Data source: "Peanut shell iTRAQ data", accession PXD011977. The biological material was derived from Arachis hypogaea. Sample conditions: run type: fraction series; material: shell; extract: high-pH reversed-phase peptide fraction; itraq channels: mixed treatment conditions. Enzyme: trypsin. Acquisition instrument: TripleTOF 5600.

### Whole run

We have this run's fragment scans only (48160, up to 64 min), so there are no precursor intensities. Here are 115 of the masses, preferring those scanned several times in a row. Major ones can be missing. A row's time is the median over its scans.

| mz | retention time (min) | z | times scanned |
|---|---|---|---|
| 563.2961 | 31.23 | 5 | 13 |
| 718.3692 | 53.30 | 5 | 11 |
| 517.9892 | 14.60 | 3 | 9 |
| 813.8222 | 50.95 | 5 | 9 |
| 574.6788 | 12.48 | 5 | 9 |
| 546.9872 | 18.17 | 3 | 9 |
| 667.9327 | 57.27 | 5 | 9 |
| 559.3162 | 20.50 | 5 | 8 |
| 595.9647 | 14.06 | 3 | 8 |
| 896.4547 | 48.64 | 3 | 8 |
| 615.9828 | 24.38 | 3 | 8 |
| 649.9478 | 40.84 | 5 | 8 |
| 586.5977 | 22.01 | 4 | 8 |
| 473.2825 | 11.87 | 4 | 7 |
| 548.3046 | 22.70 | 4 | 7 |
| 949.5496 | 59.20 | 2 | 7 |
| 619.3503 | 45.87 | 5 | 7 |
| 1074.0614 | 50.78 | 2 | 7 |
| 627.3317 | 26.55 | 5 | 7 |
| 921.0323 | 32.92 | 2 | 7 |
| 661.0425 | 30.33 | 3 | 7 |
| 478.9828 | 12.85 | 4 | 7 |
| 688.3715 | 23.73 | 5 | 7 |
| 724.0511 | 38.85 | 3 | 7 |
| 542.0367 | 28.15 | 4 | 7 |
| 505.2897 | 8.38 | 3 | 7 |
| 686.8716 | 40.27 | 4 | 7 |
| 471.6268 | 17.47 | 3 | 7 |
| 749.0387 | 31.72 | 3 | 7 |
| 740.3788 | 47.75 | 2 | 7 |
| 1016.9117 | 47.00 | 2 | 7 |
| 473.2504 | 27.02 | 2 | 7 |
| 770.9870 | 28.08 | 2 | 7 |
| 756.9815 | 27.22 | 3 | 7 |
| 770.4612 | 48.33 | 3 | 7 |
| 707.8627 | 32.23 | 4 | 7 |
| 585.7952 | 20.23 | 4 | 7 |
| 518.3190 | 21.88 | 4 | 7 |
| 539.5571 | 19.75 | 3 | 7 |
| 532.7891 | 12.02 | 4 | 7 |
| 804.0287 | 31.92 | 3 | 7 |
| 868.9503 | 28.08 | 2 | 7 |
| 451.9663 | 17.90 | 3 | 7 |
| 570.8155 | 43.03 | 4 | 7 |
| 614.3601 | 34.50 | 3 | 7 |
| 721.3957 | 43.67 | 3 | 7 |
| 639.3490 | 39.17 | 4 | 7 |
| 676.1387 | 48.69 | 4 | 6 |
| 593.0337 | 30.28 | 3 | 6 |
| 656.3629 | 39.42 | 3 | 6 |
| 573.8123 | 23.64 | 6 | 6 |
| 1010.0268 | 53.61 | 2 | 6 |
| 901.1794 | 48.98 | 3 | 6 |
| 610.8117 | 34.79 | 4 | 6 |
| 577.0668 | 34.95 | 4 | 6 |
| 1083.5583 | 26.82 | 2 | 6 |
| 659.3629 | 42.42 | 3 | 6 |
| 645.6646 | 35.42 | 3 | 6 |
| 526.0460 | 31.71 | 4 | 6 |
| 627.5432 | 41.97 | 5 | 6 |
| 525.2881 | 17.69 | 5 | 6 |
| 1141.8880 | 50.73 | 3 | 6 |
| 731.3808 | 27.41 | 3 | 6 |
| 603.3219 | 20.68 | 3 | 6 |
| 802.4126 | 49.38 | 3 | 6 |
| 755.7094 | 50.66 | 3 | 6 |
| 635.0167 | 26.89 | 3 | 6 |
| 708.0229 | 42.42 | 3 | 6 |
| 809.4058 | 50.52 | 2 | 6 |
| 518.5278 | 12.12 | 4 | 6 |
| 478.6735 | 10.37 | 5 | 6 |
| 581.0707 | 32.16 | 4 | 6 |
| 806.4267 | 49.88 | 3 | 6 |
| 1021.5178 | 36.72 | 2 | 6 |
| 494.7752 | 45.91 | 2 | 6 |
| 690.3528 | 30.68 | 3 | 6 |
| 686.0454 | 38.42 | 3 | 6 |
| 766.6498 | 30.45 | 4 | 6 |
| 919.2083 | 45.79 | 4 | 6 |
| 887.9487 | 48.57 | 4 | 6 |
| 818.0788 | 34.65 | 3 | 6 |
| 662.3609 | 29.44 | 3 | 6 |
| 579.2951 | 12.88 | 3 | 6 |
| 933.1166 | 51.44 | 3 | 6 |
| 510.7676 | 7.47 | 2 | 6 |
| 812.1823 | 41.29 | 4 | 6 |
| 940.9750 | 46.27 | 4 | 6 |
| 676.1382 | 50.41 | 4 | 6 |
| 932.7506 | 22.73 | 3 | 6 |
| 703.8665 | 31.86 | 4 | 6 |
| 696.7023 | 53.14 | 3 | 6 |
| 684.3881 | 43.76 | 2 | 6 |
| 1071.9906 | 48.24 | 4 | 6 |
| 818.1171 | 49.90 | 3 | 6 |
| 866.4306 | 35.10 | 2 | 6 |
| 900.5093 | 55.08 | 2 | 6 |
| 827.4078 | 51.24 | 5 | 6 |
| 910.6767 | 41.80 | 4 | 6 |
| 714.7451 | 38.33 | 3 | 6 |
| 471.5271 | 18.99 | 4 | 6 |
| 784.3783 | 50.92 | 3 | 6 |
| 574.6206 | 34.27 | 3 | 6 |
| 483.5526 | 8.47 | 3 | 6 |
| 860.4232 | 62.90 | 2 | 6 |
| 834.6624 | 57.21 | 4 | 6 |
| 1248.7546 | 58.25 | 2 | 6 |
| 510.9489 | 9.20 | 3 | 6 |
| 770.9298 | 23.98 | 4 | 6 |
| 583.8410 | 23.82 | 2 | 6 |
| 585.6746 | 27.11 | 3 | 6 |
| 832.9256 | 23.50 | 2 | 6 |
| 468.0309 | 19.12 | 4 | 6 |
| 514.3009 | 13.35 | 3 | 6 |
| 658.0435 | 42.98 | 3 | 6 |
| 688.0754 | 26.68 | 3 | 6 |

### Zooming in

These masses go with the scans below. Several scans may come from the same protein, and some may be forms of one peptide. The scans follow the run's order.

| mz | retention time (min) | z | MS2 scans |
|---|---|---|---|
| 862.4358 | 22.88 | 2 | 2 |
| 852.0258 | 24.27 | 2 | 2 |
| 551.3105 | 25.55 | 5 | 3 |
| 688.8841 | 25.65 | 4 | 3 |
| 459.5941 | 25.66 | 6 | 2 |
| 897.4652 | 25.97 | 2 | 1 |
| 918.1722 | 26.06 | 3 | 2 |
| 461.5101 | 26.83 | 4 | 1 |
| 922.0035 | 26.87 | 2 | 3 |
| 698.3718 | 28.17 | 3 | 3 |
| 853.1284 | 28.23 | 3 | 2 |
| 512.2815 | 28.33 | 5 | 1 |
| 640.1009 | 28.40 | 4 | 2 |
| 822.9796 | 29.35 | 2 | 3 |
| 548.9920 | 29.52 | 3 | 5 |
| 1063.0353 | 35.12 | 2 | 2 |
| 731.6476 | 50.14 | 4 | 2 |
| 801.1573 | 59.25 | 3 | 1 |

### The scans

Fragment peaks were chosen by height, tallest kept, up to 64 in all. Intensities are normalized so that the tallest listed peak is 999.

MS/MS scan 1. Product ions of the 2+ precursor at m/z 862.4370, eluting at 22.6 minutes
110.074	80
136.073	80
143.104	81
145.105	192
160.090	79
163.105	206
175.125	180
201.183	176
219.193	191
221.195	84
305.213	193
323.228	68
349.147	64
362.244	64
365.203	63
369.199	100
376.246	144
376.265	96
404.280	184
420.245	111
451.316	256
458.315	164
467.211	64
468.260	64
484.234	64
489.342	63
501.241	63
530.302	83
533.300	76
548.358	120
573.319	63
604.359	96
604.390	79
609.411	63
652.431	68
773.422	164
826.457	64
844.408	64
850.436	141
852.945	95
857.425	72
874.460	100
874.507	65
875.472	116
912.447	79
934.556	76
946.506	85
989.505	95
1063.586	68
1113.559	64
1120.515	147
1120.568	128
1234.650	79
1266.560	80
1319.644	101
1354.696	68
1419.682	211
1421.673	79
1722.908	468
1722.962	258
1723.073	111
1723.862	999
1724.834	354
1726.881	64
Match: [iTRAQ8plex]-ALDMN[Deamidated]TAEDAIVR
Reliability: high
Other contenders: none found
Assigned peaks: 458.32 y(4); 773.42 y(7); 874.46 y(8); 989.51 y(9); 1120.52 y(10); 376.25 b(1); 489.34 b(2); 604.36 b(3); 850.44 b(5); 1266.56 b(9); 857.43 y(8)-NH3; 305.21 whole tag

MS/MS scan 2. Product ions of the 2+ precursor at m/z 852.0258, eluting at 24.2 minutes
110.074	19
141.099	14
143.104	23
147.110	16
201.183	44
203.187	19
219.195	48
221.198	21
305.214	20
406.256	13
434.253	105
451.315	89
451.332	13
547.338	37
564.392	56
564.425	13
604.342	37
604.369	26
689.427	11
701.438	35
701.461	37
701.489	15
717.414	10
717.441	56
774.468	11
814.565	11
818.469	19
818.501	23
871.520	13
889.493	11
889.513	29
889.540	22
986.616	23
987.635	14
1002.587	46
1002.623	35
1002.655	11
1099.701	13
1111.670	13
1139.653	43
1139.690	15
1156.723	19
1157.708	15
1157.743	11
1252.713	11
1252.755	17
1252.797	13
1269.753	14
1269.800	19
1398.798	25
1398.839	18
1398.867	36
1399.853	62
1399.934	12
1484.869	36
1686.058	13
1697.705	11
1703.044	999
Match: [iTRAQ8plex]-ELGITALHIK[iTRAQ8plex]
Reliability: high
Other contenders: none found
Assigned peaks: 451.32 y(1); 564.39 y(2); 701.46 y(3); 986.62 y(6); 1099.70 y(7); 1156.72 y(8); 1269.80 y(9); 434.25 b(1); 547.34 b(2); 604.37 b(3); 717.44 b(4); 818.50 b(5); 889.54 b(6); 1002.62 b(7); 1139.69 b(8); 1252.76 b(9); 1252.80 y(9)-NH3; 871.52 b(6)-H2O; 406.26 a(1); 1111.67 a(8); 110.07 imm(H)

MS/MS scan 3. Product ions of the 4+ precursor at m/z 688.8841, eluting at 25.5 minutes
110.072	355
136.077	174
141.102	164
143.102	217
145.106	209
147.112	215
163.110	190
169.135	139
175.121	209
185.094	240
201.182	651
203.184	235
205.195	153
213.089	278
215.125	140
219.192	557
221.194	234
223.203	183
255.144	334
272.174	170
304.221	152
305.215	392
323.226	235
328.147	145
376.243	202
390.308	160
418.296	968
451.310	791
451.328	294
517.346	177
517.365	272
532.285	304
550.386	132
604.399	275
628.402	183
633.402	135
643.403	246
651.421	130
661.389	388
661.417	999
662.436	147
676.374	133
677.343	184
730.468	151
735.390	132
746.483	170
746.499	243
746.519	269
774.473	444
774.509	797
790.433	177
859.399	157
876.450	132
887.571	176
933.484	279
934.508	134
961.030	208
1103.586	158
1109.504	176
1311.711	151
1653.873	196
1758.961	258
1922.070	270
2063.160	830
Match: [iTRAQ8plex]-LVSGLIPDAGTIHAHGEETVK[iTRAQ8plex]
Reliability: high
Other contenders: none found
Assigned peaks: 451.31 y(1); 550.39 y(2); 1103.59 y(7); 1311.71 y(9); 1653.87 y(13); 933.48 y(15) 2+; 418.30 b(1); 517.37 b(2); 604.40 b(3); 661.42 b(4); 774.51 b(5); 887.57 b(6); 876.45 y(14)-NH3 2+; 643.40 b(4)-H2O; 390.31 a(1); 110.07 imm(H)

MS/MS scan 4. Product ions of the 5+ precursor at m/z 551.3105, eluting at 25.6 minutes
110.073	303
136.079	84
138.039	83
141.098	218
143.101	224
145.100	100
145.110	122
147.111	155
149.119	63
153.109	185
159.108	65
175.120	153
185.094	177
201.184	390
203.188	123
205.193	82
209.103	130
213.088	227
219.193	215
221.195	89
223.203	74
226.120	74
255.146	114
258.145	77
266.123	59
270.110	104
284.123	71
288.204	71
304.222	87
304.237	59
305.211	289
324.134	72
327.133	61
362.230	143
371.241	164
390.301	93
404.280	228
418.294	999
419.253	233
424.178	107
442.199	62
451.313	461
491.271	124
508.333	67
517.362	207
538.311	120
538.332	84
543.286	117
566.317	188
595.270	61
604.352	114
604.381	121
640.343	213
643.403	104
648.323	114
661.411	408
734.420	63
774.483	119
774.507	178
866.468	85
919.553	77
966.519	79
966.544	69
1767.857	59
The same neutral mass as scan 3, at another charge and at about the same time. Recurring here: scan 3's b(1), b(2), b(4), b(5) and y(1).
Match: [iTRAQ8plex]-LVSGLIPDAGTIHAHGEETVK[iTRAQ8plex]
Reliability: fairly high
Other contenders: none found
Assigned peaks: 451.31 y(1); 966.54 y(6); 418.29 b(1); 517.36 b(2); 661.41 b(4); 774.51 b(5); 543.29 y(7)-H2O 2+; 643.40 b(4)-H2O; 390.30 a(1); 258.15 internal SGL; 266.12 internal AHG; 284.12 internal PDA; 110.07 imm(H); 305.21 whole tag

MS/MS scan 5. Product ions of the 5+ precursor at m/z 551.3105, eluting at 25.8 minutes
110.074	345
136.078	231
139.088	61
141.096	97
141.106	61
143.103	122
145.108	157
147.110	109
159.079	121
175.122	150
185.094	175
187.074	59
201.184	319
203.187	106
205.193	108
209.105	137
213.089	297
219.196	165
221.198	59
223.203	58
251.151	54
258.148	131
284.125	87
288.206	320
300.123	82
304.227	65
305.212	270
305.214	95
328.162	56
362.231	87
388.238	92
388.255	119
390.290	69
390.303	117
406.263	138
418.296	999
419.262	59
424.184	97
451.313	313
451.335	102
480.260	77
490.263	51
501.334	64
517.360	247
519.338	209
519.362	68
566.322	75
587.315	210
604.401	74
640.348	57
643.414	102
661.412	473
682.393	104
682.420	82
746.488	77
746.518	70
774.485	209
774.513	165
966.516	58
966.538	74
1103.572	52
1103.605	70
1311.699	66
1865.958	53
Same precursor as scan 4 and at about the same time. Shared peaks include scan 4's b(1), b(2), b(4), b(5), y(1) and y(6).
Match: [iTRAQ8plex]-LVSGLIPDAGTIHAHGEETVK[iTRAQ8plex]
Reliability: high
Other contenders: none found
Assigned peaks: 451.31 y(1); 966.54 y(6); 1103.61 y(7); 1311.70 y(9); 1865.96 y(15); 418.30 b(1); 517.36 b(2); 604.40 b(3); 661.41 b(4); 774.51 b(5); 643.41 b(4)-H2O; 390.30 a(1); 284.13 internal PDA; 110.07 imm(H); 305.21 whole tag

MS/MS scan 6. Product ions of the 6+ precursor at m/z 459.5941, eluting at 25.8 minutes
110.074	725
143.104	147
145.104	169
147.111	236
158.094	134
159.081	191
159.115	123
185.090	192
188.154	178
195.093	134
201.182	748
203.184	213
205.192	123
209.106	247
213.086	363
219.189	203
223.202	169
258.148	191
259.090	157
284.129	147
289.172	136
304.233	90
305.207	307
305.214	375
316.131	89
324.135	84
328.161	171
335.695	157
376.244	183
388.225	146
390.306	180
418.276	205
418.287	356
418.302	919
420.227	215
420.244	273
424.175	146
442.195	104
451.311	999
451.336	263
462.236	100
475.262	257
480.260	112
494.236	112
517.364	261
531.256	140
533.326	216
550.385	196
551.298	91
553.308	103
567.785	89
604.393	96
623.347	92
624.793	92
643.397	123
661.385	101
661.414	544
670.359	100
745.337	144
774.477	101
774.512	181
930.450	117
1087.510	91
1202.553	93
Same neutral mass as scan 4, in a different charge state and at about the same time. Shared peaks include scan 4's b(1), b(2), b(4), b(5) and y(1).
Match: [iTRAQ8plex]-LVSGLIPDAGTIHAHGEETVK[iTRAQ8plex]
Reliability: fairly high
Other contenders: none found
Assigned peaks: 451.31 y(1); 550.39 y(2); 418.30 b(1); 517.36 b(2); 604.39 b(3); 661.41 b(4); 774.51 b(5); 475.26 y(6)-NH3 2+; 643.40 b(4)-H2O; 390.31 a(1); 442.20 internal PDAGT; 110.07 imm(H); 305.21 whole tag

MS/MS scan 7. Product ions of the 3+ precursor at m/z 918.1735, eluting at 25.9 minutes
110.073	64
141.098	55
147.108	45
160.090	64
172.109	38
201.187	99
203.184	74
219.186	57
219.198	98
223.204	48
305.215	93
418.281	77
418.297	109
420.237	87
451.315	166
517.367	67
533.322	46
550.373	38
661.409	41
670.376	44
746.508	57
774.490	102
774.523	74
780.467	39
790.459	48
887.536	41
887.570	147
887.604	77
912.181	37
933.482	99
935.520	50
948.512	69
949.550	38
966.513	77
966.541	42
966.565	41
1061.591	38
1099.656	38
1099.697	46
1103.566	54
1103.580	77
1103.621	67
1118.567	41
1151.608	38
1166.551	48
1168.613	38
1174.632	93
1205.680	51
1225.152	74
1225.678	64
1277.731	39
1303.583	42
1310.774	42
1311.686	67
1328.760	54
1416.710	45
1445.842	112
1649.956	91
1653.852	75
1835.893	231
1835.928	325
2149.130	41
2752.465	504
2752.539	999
The same neutral mass as scan 3, in a different charge state and at about the same time. The peaks in common include that scan's b(4), b(6), y(1), y(2), y(7), y(9), y(13) and y(15) 2+.
Match: [iTRAQ8plex]-LVSGLIPDAGTIHAHGEETVK[iTRAQ8plex]
Reliability: high
Other contenders: none found
Assigned peaks: 451.32 y(1); 550.37 y(2); 780.47 y(4); 966.54 y(6); 1103.58 y(7); 1174.63 y(8); 1311.69 y(9); 1653.85 y(13); 933.48 y(15) 2+; 2149.13 y(18); 1118.57 y(19) 2+; 418.30 b(1); 517.37 b(2); 661.41 b(4); 774.49 b(5); 887.57 b(6); 1099.66 b(8); 1328.76 b(11); 1649.96 b(14); 1151.61 b(20) 2+; 948.51 y(6)-H2O; 1310.77 b(11)-H2O; 912.18 precursor-H2O 3+; 110.07 imm(H)

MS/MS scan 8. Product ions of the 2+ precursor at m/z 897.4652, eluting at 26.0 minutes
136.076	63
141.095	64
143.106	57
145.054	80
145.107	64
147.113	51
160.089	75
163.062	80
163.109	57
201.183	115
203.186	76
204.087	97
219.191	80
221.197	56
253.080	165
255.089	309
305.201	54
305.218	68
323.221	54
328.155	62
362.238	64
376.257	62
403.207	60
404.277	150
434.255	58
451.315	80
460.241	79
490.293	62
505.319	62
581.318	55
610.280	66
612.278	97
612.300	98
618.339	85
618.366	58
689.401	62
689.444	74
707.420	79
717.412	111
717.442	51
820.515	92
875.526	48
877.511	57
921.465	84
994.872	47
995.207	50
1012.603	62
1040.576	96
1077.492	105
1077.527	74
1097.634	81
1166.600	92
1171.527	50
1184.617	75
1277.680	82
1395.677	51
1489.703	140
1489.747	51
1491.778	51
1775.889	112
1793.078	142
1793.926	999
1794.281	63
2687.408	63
Match: [iTRAQ8plex]-GQQVPVFMAEPMR
Reliability: fairly high
Other contenders: none found
Assigned peaks: 403.21 y(3); 1077.53 y(9); 362.24 b(1); 490.29 b(2); 618.34 b(3); 717.41 b(4); 1793.93 precursor

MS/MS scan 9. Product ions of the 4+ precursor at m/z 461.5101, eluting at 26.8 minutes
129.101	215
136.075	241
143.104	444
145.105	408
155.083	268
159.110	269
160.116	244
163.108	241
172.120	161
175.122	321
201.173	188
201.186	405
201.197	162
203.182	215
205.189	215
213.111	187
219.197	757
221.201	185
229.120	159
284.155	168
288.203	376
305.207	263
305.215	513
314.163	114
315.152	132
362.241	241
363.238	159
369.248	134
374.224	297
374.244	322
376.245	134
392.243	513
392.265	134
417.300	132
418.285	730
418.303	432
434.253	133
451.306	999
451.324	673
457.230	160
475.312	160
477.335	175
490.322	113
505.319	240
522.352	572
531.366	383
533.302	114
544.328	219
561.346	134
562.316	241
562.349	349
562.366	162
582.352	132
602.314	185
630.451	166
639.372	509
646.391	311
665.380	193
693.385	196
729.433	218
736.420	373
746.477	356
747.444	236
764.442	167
Match: [iTRAQ8plex]-SIGMIDSVPGMK[iTRAQ8plex]
Reliability: high
Other contenders: none found
Assigned peaks: 451.32 y(1); 582.35 y(2); 639.37 y(3); 736.42 y(4); 392.24 b(1); 505.32 b(2); 562.35 b(3); 693.39 b(4); 544.33 b(3)-H2O; 477.34 a(2); 305.21 whole tag

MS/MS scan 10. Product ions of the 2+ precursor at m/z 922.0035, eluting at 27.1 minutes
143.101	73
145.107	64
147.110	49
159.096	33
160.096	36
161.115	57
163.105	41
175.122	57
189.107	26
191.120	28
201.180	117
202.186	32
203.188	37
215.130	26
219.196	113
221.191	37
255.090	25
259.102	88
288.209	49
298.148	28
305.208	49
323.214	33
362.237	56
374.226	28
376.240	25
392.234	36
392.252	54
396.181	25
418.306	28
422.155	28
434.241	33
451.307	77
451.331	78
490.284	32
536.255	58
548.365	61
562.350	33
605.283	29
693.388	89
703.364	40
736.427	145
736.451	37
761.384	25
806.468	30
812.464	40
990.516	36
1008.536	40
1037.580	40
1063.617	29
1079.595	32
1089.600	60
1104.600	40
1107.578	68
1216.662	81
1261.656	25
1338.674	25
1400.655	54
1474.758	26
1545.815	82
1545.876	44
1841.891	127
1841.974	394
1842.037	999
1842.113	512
Same neutral mass as scan 9, in a different charge state and at about the same time. Recurring here: that scan's b(1), b(3), b(4) and y(4).
Match: [iTRAQ8plex]-SIGMIDSVPGMK[iTRAQ8plex]
Reliability: fairly high
Other contenders: none found
Assigned peaks: 736.43 y(4); 1037.58 y(7); 392.25 b(1); 562.35 b(3); 693.39 b(4); 806.47 b(5); 1008.54 b(7); 1261.66 b(10); 990.52 b(7)-H2O; 1089.60 b(8)-H2O

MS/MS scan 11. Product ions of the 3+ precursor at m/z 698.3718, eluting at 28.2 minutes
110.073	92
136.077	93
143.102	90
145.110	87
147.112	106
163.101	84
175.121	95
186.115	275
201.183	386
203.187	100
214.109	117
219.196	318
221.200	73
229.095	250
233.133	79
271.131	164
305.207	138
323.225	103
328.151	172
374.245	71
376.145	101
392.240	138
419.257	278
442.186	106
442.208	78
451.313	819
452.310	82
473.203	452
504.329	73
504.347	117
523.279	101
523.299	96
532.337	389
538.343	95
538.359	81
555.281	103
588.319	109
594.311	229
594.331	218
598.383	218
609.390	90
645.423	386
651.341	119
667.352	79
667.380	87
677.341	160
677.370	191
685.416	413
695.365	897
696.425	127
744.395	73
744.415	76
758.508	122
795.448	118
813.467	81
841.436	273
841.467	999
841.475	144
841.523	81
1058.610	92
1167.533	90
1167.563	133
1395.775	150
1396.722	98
Match: [iTRAQ8plex]-SMATPPYDLQSFK[iTRAQ8plex]
Reliability: high
Other contenders: none found
Assigned peaks: 451.31 y(1); 598.38 y(2); 685.42 y(3); 813.47 y(4); 651.34 y(8) 2+; 392.24 b(1); 523.28 b(2); 594.33 b(3); 695.37 b(4); 1167.56 b(8); 795.45 y(4)-H2O; 594.31 y(7)-NH3 2+; 677.37 b(4)-H2O; 376.15 internal PYD; 473.20 internal PPYD; 136.08 imm(Y)

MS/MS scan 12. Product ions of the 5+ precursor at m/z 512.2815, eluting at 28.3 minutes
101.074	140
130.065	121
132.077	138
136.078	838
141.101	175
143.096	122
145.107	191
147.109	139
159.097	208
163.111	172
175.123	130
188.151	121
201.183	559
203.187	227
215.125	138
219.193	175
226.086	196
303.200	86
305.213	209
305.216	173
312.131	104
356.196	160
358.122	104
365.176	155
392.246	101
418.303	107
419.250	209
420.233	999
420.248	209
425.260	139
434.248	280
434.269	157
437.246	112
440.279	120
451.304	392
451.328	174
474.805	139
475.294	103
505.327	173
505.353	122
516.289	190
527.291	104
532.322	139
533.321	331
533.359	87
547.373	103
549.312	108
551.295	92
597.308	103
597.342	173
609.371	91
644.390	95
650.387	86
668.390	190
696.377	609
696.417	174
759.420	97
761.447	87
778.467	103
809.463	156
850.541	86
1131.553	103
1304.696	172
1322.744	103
Match: [iTRAQ8plex]-DLYINQAIQMDVAGNRK[iTRAQ8plex]
Reliability: fairly high
Other contenders: none found
Assigned peaks: 778.47 y(4); 425.26 y(5) 2+; 474.81 y(6) 2+; 532.32 y(7) 2+; 420.23 b(1); 533.32 b(2); 696.38 b(3); 809.46 b(4); 761.45 y(4)-NH3; 1304.70 y(9)-H2O; 392.25 a(1); 505.33 a(2); 668.39 a(3); 136.08 imm(Y)

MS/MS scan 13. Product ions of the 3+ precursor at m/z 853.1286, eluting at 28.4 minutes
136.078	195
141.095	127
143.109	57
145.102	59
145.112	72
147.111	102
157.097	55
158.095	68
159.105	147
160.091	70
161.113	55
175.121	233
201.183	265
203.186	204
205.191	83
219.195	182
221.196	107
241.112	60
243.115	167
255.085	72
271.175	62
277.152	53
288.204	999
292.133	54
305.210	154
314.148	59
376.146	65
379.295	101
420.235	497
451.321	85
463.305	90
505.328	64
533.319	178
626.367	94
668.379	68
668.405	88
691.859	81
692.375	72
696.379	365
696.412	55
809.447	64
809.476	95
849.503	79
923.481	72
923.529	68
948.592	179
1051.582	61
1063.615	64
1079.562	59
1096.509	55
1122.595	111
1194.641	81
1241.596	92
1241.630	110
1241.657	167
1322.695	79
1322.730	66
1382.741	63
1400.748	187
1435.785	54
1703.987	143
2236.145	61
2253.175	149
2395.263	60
The same neutral mass as scan 12, at another charge and at about the same time. Recurring here: that scan's b(1), b(2), b(3) and b(4).
Match: [iTRAQ8plex]-DLYINQAIQMDVAGNRK[iTRAQ8plex]
Reliability: high
Other contenders: none found
Assigned peaks: 451.32 y(1); 948.59 y(6); 1063.62 y(7); 1194.64 y(8); 1322.73 y(9); 1435.79 y(10); 420.24 b(1); 533.32 b(2); 696.38 b(3); 809.48 b(4); 923.53 b(5); 1051.58 b(6); 1122.60 b(7); 809.45 y(12)-NH3 2+; 505.33 a(2); 668.41 a(3); 314.15 internal NQA; 136.08 imm(Y); 305.21 whole tag

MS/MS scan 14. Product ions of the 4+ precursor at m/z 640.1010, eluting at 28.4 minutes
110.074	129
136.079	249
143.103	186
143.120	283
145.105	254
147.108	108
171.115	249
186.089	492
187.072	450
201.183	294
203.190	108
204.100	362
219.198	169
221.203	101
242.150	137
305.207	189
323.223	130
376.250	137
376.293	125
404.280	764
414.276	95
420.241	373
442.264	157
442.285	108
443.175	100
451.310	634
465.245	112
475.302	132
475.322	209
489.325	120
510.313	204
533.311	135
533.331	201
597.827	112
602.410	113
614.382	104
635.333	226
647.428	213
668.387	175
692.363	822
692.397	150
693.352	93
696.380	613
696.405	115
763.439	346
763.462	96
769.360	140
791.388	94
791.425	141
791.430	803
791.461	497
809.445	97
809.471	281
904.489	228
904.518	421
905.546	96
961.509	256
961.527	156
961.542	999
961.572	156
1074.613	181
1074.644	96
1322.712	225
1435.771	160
The same neutral mass as scan 12, in a different charge state and at about the same time. Shared peaks include that scan's b(1), b(2), b(3) and b(4).
Match: [iTRAQ8plex]-DLYINQAIQMDVAGNRK[iTRAQ8plex]
Reliability: fairly high
Other contenders: none found
Assigned peaks: 451.31 y(1); 597.83 y(8) 2+; 1322.71 y(9); 420.24 b(1); 533.33 b(2); 696.38 b(3); 809.47 b(4); 809.45 y(12)-NH3 2+; 791.46 b(4)-H2O; 668.39 a(3)

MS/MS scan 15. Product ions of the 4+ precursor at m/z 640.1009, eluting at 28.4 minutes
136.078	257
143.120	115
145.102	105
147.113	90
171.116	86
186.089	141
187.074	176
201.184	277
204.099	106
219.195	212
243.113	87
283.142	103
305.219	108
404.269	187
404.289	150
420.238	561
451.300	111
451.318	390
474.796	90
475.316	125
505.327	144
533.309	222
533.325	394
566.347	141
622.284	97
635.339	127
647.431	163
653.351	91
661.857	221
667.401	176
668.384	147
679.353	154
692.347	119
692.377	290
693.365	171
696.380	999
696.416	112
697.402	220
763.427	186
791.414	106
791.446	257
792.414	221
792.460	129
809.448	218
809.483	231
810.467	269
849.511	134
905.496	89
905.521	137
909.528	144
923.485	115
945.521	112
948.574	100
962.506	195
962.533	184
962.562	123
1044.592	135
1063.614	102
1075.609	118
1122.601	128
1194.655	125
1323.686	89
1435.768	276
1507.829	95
Same precursor as scan 14 and at about the same time. Recurring here: that scan's b(1), b(2), b(3), b(4) and y(1).
Match: [iTRAQ8plex]-DLYINQAIQMDVAGNRK[iTRAQ8plex]
Reliability: high
Other contenders: none found
Assigned peaks: 451.32 y(1); 849.51 y(5); 948.57 y(6); 474.80 y(6) 2+; 1063.61 y(7); 1194.66 y(8); 661.86 y(9) 2+; 420.24 b(1); 533.33 b(2); 696.38 b(3); 809.48 b(4); 1122.60 b(7); 653.35 y(9)-NH3 2+; 809.45 y(12)-NH3 2+; 791.45 b(4)-H2O; 905.50 b(5)-H2O; 505.33 a(2); 668.38 a(3); 136.08 imm(Y)

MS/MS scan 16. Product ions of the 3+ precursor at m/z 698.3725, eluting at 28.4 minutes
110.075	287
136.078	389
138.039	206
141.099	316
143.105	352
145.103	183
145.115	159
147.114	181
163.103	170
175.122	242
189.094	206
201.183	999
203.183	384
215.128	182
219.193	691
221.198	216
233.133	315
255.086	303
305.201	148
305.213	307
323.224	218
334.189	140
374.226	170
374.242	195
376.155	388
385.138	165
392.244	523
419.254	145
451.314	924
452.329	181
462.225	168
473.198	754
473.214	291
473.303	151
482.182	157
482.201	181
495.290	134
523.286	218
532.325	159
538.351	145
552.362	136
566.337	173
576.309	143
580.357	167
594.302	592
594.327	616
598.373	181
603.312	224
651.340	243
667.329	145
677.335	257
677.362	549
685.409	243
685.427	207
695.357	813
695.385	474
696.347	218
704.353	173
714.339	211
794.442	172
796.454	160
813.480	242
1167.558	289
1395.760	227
The same precursor as scan 11 and at about the same time. Recurring here: that scan's b(1), b(2), b(3), b(4), b(8), y(1), y(3) and y(4).
Match: [iTRAQ8plex]-SMATPPYDLQSFK[iTRAQ8plex]
Reliability: high
Other contenders: none found
Assigned peaks: 451.31 y(1); 685.43 y(3); 813.48 y(4); 392.24 b(1); 523.29 b(2); 594.33 b(3); 695.36 b(4); 1167.56 b(8); 796.45 y(4)-NH3; 576.31 b(3)-H2O; 677.36 b(4)-H2O; 495.29 a(2); 566.34 a(3); 136.08 imm(Y); 305.21 whole tag

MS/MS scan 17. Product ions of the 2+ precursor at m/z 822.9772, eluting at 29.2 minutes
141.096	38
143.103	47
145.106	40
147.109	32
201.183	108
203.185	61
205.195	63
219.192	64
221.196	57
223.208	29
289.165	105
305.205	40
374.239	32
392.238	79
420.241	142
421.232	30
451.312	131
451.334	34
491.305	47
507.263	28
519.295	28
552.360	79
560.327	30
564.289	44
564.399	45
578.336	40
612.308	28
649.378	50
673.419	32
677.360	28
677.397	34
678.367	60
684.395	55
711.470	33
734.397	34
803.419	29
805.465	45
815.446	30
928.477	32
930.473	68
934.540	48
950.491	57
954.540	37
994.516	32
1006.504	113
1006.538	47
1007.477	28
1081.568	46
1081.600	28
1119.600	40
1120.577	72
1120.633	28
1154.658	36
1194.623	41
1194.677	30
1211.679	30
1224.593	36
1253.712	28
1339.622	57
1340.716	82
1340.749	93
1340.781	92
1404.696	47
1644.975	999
Match: [iTRAQ8plex]-SVSINEFLK[iTRAQ8plex]
Reliability: fairly high
Other contenders: none found
Assigned peaks: 451.31 y(1); 564.40 y(2); 711.47 y(3); 954.54 y(5); 1154.66 y(7); 1253.71 y(8); 392.24 b(1); 491.31 b(2); 578.34 b(3); 805.47 b(5); 1081.57 b(7); 560.33 b(3)-H2O; 673.42 b(4)-H2O

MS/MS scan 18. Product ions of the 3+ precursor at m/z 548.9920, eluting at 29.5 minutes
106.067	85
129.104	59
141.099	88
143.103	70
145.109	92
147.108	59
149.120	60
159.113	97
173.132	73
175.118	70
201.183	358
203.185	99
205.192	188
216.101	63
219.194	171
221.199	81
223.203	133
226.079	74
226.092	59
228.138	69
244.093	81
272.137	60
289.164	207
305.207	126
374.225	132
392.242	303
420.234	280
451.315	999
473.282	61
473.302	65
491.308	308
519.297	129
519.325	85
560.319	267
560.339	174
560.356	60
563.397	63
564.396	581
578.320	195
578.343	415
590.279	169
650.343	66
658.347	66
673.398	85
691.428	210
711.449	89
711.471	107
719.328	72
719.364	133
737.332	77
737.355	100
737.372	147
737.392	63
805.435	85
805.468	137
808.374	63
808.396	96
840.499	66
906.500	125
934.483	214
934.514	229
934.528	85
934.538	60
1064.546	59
Same neutral mass as scan 17, in a different charge state and at about the same time. Recurring here: that scan's b(1), b(2), b(3), b(5), y(1), y(2) and y(3).
Match: [iTRAQ8plex]-SVSINEFLK[iTRAQ8plex]
Reliability: fairly high
Other contenders: none found
Assigned peaks: 451.32 y(1); 564.40 y(2); 711.47 y(3); 840.50 y(4); 392.24 b(1); 491.31 b(2); 578.34 b(3); 691.43 b(4); 805.47 b(5); 934.51 b(6); 473.30 b(2)-H2O; 560.34 b(3)-H2O; 1064.55 b(7)-NH3

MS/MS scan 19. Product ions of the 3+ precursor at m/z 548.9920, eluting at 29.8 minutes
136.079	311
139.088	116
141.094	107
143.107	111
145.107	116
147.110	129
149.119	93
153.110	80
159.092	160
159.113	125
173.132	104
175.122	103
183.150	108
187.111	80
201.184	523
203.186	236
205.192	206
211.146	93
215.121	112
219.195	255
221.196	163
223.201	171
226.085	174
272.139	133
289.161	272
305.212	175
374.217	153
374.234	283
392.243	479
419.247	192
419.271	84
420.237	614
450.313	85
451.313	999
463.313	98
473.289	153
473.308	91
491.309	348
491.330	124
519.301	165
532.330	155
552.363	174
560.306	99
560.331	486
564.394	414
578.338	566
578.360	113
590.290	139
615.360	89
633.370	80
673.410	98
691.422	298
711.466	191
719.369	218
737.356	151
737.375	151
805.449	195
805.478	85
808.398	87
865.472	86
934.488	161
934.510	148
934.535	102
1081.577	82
Same precursor as scan 18 and at about the same time. Shared peaks include that scan's b(2), b(3), b(4), b(5), b(6), y(1), y(2) and y(3).
Match: [iTRAQ8plex]-SVSINEFLK[iTRAQ8plex]
Reliability: fairly high
Other contenders: none found
Assigned peaks: 451.31 y(1); 564.39 y(2); 711.47 y(3); 392.24 b(1); 491.31 b(2); 578.34 b(3); 691.42 b(4); 805.48 b(5); 934.51 b(6); 1081.58 b(7); 473.31 b(2)-H2O; 560.33 b(3)-H2O; 673.41 b(4)-H2O; 463.31 a(2); 305.21 whole tag

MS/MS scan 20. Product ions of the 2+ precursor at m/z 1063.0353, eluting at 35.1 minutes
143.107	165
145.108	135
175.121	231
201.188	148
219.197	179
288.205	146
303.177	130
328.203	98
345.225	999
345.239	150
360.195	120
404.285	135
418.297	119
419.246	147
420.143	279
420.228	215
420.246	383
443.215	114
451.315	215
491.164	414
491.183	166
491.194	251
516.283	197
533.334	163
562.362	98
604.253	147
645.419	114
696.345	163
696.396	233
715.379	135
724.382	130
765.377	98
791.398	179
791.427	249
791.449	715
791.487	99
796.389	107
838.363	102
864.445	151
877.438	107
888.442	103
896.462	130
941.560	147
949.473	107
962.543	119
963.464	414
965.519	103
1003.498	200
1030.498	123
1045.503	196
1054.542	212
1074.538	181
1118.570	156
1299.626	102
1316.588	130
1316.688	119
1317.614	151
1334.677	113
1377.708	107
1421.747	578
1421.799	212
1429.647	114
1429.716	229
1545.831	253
Compared with scan 13, this peptide measures about 432.31 Da lighter. Shared peaks include that scan's b(1). Moved by the same mass: that scan's y(6) to 516.28 (y(5) here), y(10) to 1003.50 (y(9) here).
Match: [iTRAQ8plex]-DLYINQAIQMDVAGNR
Reliability: fairly high
Other contenders: none found
Assigned peaks: 175.12 y(1); 516.28 y(5); 1003.50 y(9); 1074.54 y(10); 1429.72 y(13); 715.38 y(13) 2+; 420.25 b(1); 533.33 b(2); 696.40 b(3); 1299.63 y(12)-NH3; 791.45 b(4)-H2O; 1054.54 precursor-NH3 2+

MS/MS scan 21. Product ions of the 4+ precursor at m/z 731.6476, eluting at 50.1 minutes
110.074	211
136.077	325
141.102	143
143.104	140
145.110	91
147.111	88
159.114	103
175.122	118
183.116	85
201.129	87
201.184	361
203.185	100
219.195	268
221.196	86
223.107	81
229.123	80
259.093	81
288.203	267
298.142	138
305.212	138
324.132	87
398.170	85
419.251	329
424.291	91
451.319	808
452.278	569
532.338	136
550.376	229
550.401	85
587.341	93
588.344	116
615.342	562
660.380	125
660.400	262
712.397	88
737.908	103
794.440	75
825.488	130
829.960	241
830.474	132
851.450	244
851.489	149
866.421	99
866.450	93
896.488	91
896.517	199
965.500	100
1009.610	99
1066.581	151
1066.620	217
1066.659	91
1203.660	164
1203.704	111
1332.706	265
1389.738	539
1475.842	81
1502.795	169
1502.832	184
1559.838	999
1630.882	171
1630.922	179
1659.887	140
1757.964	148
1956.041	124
Match: [iTRAQ8plex]-FYPLALGHEGIGVVESVGDEVK[iTRAQ8plex]
Reliability: high
Other contenders: none found
Assigned peaks: 451.32 y(1); 550.38 y(2); 851.49 y(5); 452.28 b(1); 615.34 b(2); 712.40 b(3); 825.49 b(4); 896.52 b(5); 1009.61 b(6); 1066.62 b(7); 1203.70 b(8); 1332.71 b(9); 1389.74 b(10); 1502.83 b(11); 1559.84 b(12); 829.96 b(13) 2+; 1757.96 b(14); 1956.04 b(16)-H2O; 424.29 a(1); 587.34 a(2); 324.13 internal GHE; 110.07 imm(H); 136.08 imm(Y); 305.21 whole tag

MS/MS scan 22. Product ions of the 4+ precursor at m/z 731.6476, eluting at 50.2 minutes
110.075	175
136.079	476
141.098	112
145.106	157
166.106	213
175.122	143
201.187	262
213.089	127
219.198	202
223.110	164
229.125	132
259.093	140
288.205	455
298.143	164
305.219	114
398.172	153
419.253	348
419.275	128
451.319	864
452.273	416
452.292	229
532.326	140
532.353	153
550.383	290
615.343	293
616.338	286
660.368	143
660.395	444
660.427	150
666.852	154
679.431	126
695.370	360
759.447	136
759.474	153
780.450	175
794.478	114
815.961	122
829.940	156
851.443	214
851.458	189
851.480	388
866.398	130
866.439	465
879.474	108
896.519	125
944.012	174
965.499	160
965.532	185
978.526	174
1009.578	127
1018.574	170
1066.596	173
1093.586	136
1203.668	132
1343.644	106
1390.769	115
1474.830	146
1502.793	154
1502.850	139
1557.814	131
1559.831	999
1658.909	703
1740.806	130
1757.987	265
Same precursor as scan 21 and at about the same time. The peaks in common include scan 21's b(2), b(5), b(11), b(12), b(14), y(1), y(2) and y(5).
Match: [iTRAQ8plex]-FYPLALGHEGIGVVESVGDEVK[iTRAQ8plex]
Reliability: high
Other contenders: none found
Assigned peaks: 451.32 y(1); 550.38 y(2); 679.43 y(3); 851.48 y(5); 452.27 b(1); 615.34 b(2); 896.52 b(5); 1203.67 b(8); 695.37 b(10) 2+; 1502.85 b(11); 1559.83 b(12); 1658.91 b(13); 1757.99 b(14); 944.01 b(15) 2+; 978.53 b(16)-H2O 2+; 1474.83 a(11)
Probably co-isolated: [iTRAQ8plex]-NLQVTASYPDGQSYQVSYNVDLR/4 at m/z 731.11, with 616.34 y(5); 660.40 b(3); 866.44 y(7); 965.50 y(8); 1018.57 b(7); 1343.64 y(11); 1740.81 y(15)

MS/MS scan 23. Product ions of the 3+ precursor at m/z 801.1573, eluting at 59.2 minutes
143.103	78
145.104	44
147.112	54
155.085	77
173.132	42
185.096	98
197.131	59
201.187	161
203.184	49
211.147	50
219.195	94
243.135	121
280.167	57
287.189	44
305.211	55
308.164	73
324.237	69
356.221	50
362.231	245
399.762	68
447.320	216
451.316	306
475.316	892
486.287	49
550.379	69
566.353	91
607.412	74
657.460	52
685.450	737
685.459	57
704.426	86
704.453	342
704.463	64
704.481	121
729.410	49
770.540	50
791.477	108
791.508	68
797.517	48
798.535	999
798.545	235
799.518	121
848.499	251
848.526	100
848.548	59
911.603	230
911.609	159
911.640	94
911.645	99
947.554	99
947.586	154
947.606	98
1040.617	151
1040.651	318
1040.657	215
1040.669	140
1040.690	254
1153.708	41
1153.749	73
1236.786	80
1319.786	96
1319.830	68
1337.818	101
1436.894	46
Match: [iTRAQ8plex]-GIPLLIELTTVVGSPGVK[iTRAQ8plex]
Reliability: high
Other contenders: none found
Assigned peaks: 451.32 y(1); 550.38 y(2); 607.41 y(3); 704.46 y(4); 791.51 y(5); 848.53 y(6); 947.59 y(7); 362.23 b(1); 475.32 b(2); 685.46 b(4); 798.54 b(5); 911.61 b(6); 1040.67 b(7); 1153.75 b(8); 1236.79 b(9)-H2O; 1337.82 b(10)-H2O; 1436.89 b(11)-H2O; 447.32 a(2); 657.46 a(4); 770.54 a(5); 243.14 internal IE; 356.22 internal LIE; 566.35 internal PLLIE; 305.21 whole tag

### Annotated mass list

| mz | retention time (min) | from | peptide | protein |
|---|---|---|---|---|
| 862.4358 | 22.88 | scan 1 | [iTRAQ8plex]-ALDMN[Deamidated]TAEDAIVR | THI1 |
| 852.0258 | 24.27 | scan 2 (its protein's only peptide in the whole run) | [iTRAQ8plex]-ELGITALHIK[iTRAQ8plex] | 40S ribosomal protein S14 (A0A444ZT52) (rests on one peptide) |
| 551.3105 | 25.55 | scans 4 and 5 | [iTRAQ8plex]-LVSGLIPDAGTIHAHGEETVK[iTRAQ8plex] | Water stress and hypersensitive response domain-containing protein (A0A445C427) |
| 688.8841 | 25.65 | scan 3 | [iTRAQ8plex]-LVSGLIPDAGTIHAHGEETVK[iTRAQ8plex] | Water stress and hypersensitive response domain-containing protein (A0A445C427) |
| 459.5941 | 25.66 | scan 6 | [iTRAQ8plex]-LVSGLIPDAGTIHAHGEETVK[iTRAQ8plex] | Water stress and hypersensitive response domain-containing protein (A0A445C427) |
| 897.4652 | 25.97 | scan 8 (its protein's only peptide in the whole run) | [iTRAQ8plex]-GQQVPVFMAEPMR | non-specific serine/threonine protein kinase (A0A445BVP3) (rests on one peptide) |
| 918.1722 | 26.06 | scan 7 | [iTRAQ8plex]-LVSGLIPDAGTIHAHGEETVK[iTRAQ8plex] | Water stress and hypersensitive response domain-containing protein (A0A445C427) |
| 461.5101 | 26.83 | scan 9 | [iTRAQ8plex]-SIGMIDSVPGMK[iTRAQ8plex] | THI1 |
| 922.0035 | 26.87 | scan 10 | [iTRAQ8plex]-SIGMIDSVPGMK[iTRAQ8plex] | THI1 |
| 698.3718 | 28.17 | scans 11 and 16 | [iTRAQ8plex]-SMATPPYDLQSFK[iTRAQ8plex] | THI1 |
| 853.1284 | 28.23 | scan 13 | [iTRAQ8plex]-DLYINQAIQMDVAGNRK[iTRAQ8plex] | 40S ribosomal protein S7 (A0A445DA11) |
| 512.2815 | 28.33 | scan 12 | [iTRAQ8plex]-DLYINQAIQMDVAGNRK[iTRAQ8plex] | 40S ribosomal protein S7 (A0A445DA11) |
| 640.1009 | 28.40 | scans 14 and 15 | [iTRAQ8plex]-DLYINQAIQMDVAGNRK[iTRAQ8plex] | 40S ribosomal protein S7 (A0A445DA11) |
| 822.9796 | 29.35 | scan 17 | [iTRAQ8plex]-SVSINEFLK[iTRAQ8plex] | Hyaluronan/mRNA-binding protein domain-containing protein (A0A445DC77) |
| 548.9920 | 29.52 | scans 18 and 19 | [iTRAQ8plex]-SVSINEFLK[iTRAQ8plex] | Hyaluronan/mRNA-binding protein domain-containing protein (A0A445DC77) |
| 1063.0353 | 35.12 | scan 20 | [iTRAQ8plex]-DLYINQAIQMDVAGNR | 40S ribosomal protein S7 (A0A445DA11) |
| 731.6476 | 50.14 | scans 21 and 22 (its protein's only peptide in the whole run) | [iTRAQ8plex]-FYPLALGHEGIGVVESVGDEVK[iTRAQ8plex] | Enoyl reductase (ER) domain-containing protein (A0A445A786) (rests on one peptide) |
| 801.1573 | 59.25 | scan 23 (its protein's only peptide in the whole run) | [iTRAQ8plex]-GIPLLIELTTVVGSPGVK[iTRAQ8plex] | Beta-adaptin-like protein (A0A445E2J5) (rests on one peptide) |

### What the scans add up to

- Scans 1, 9, 10, 11 and 16: 3 peptides of Thiamine thiazole synthase, chloroplastic (THI1, A0A445D891). These scans cover residues 46-58 and 248-272 of its 351 residues.
- Scans 12, 13, 14, 15 and 20: 2 peptides of 40S ribosomal protein S7 (Ahy_A04g017107, A0A445DA11). These scans cover residues 108-124 of its 256 residues.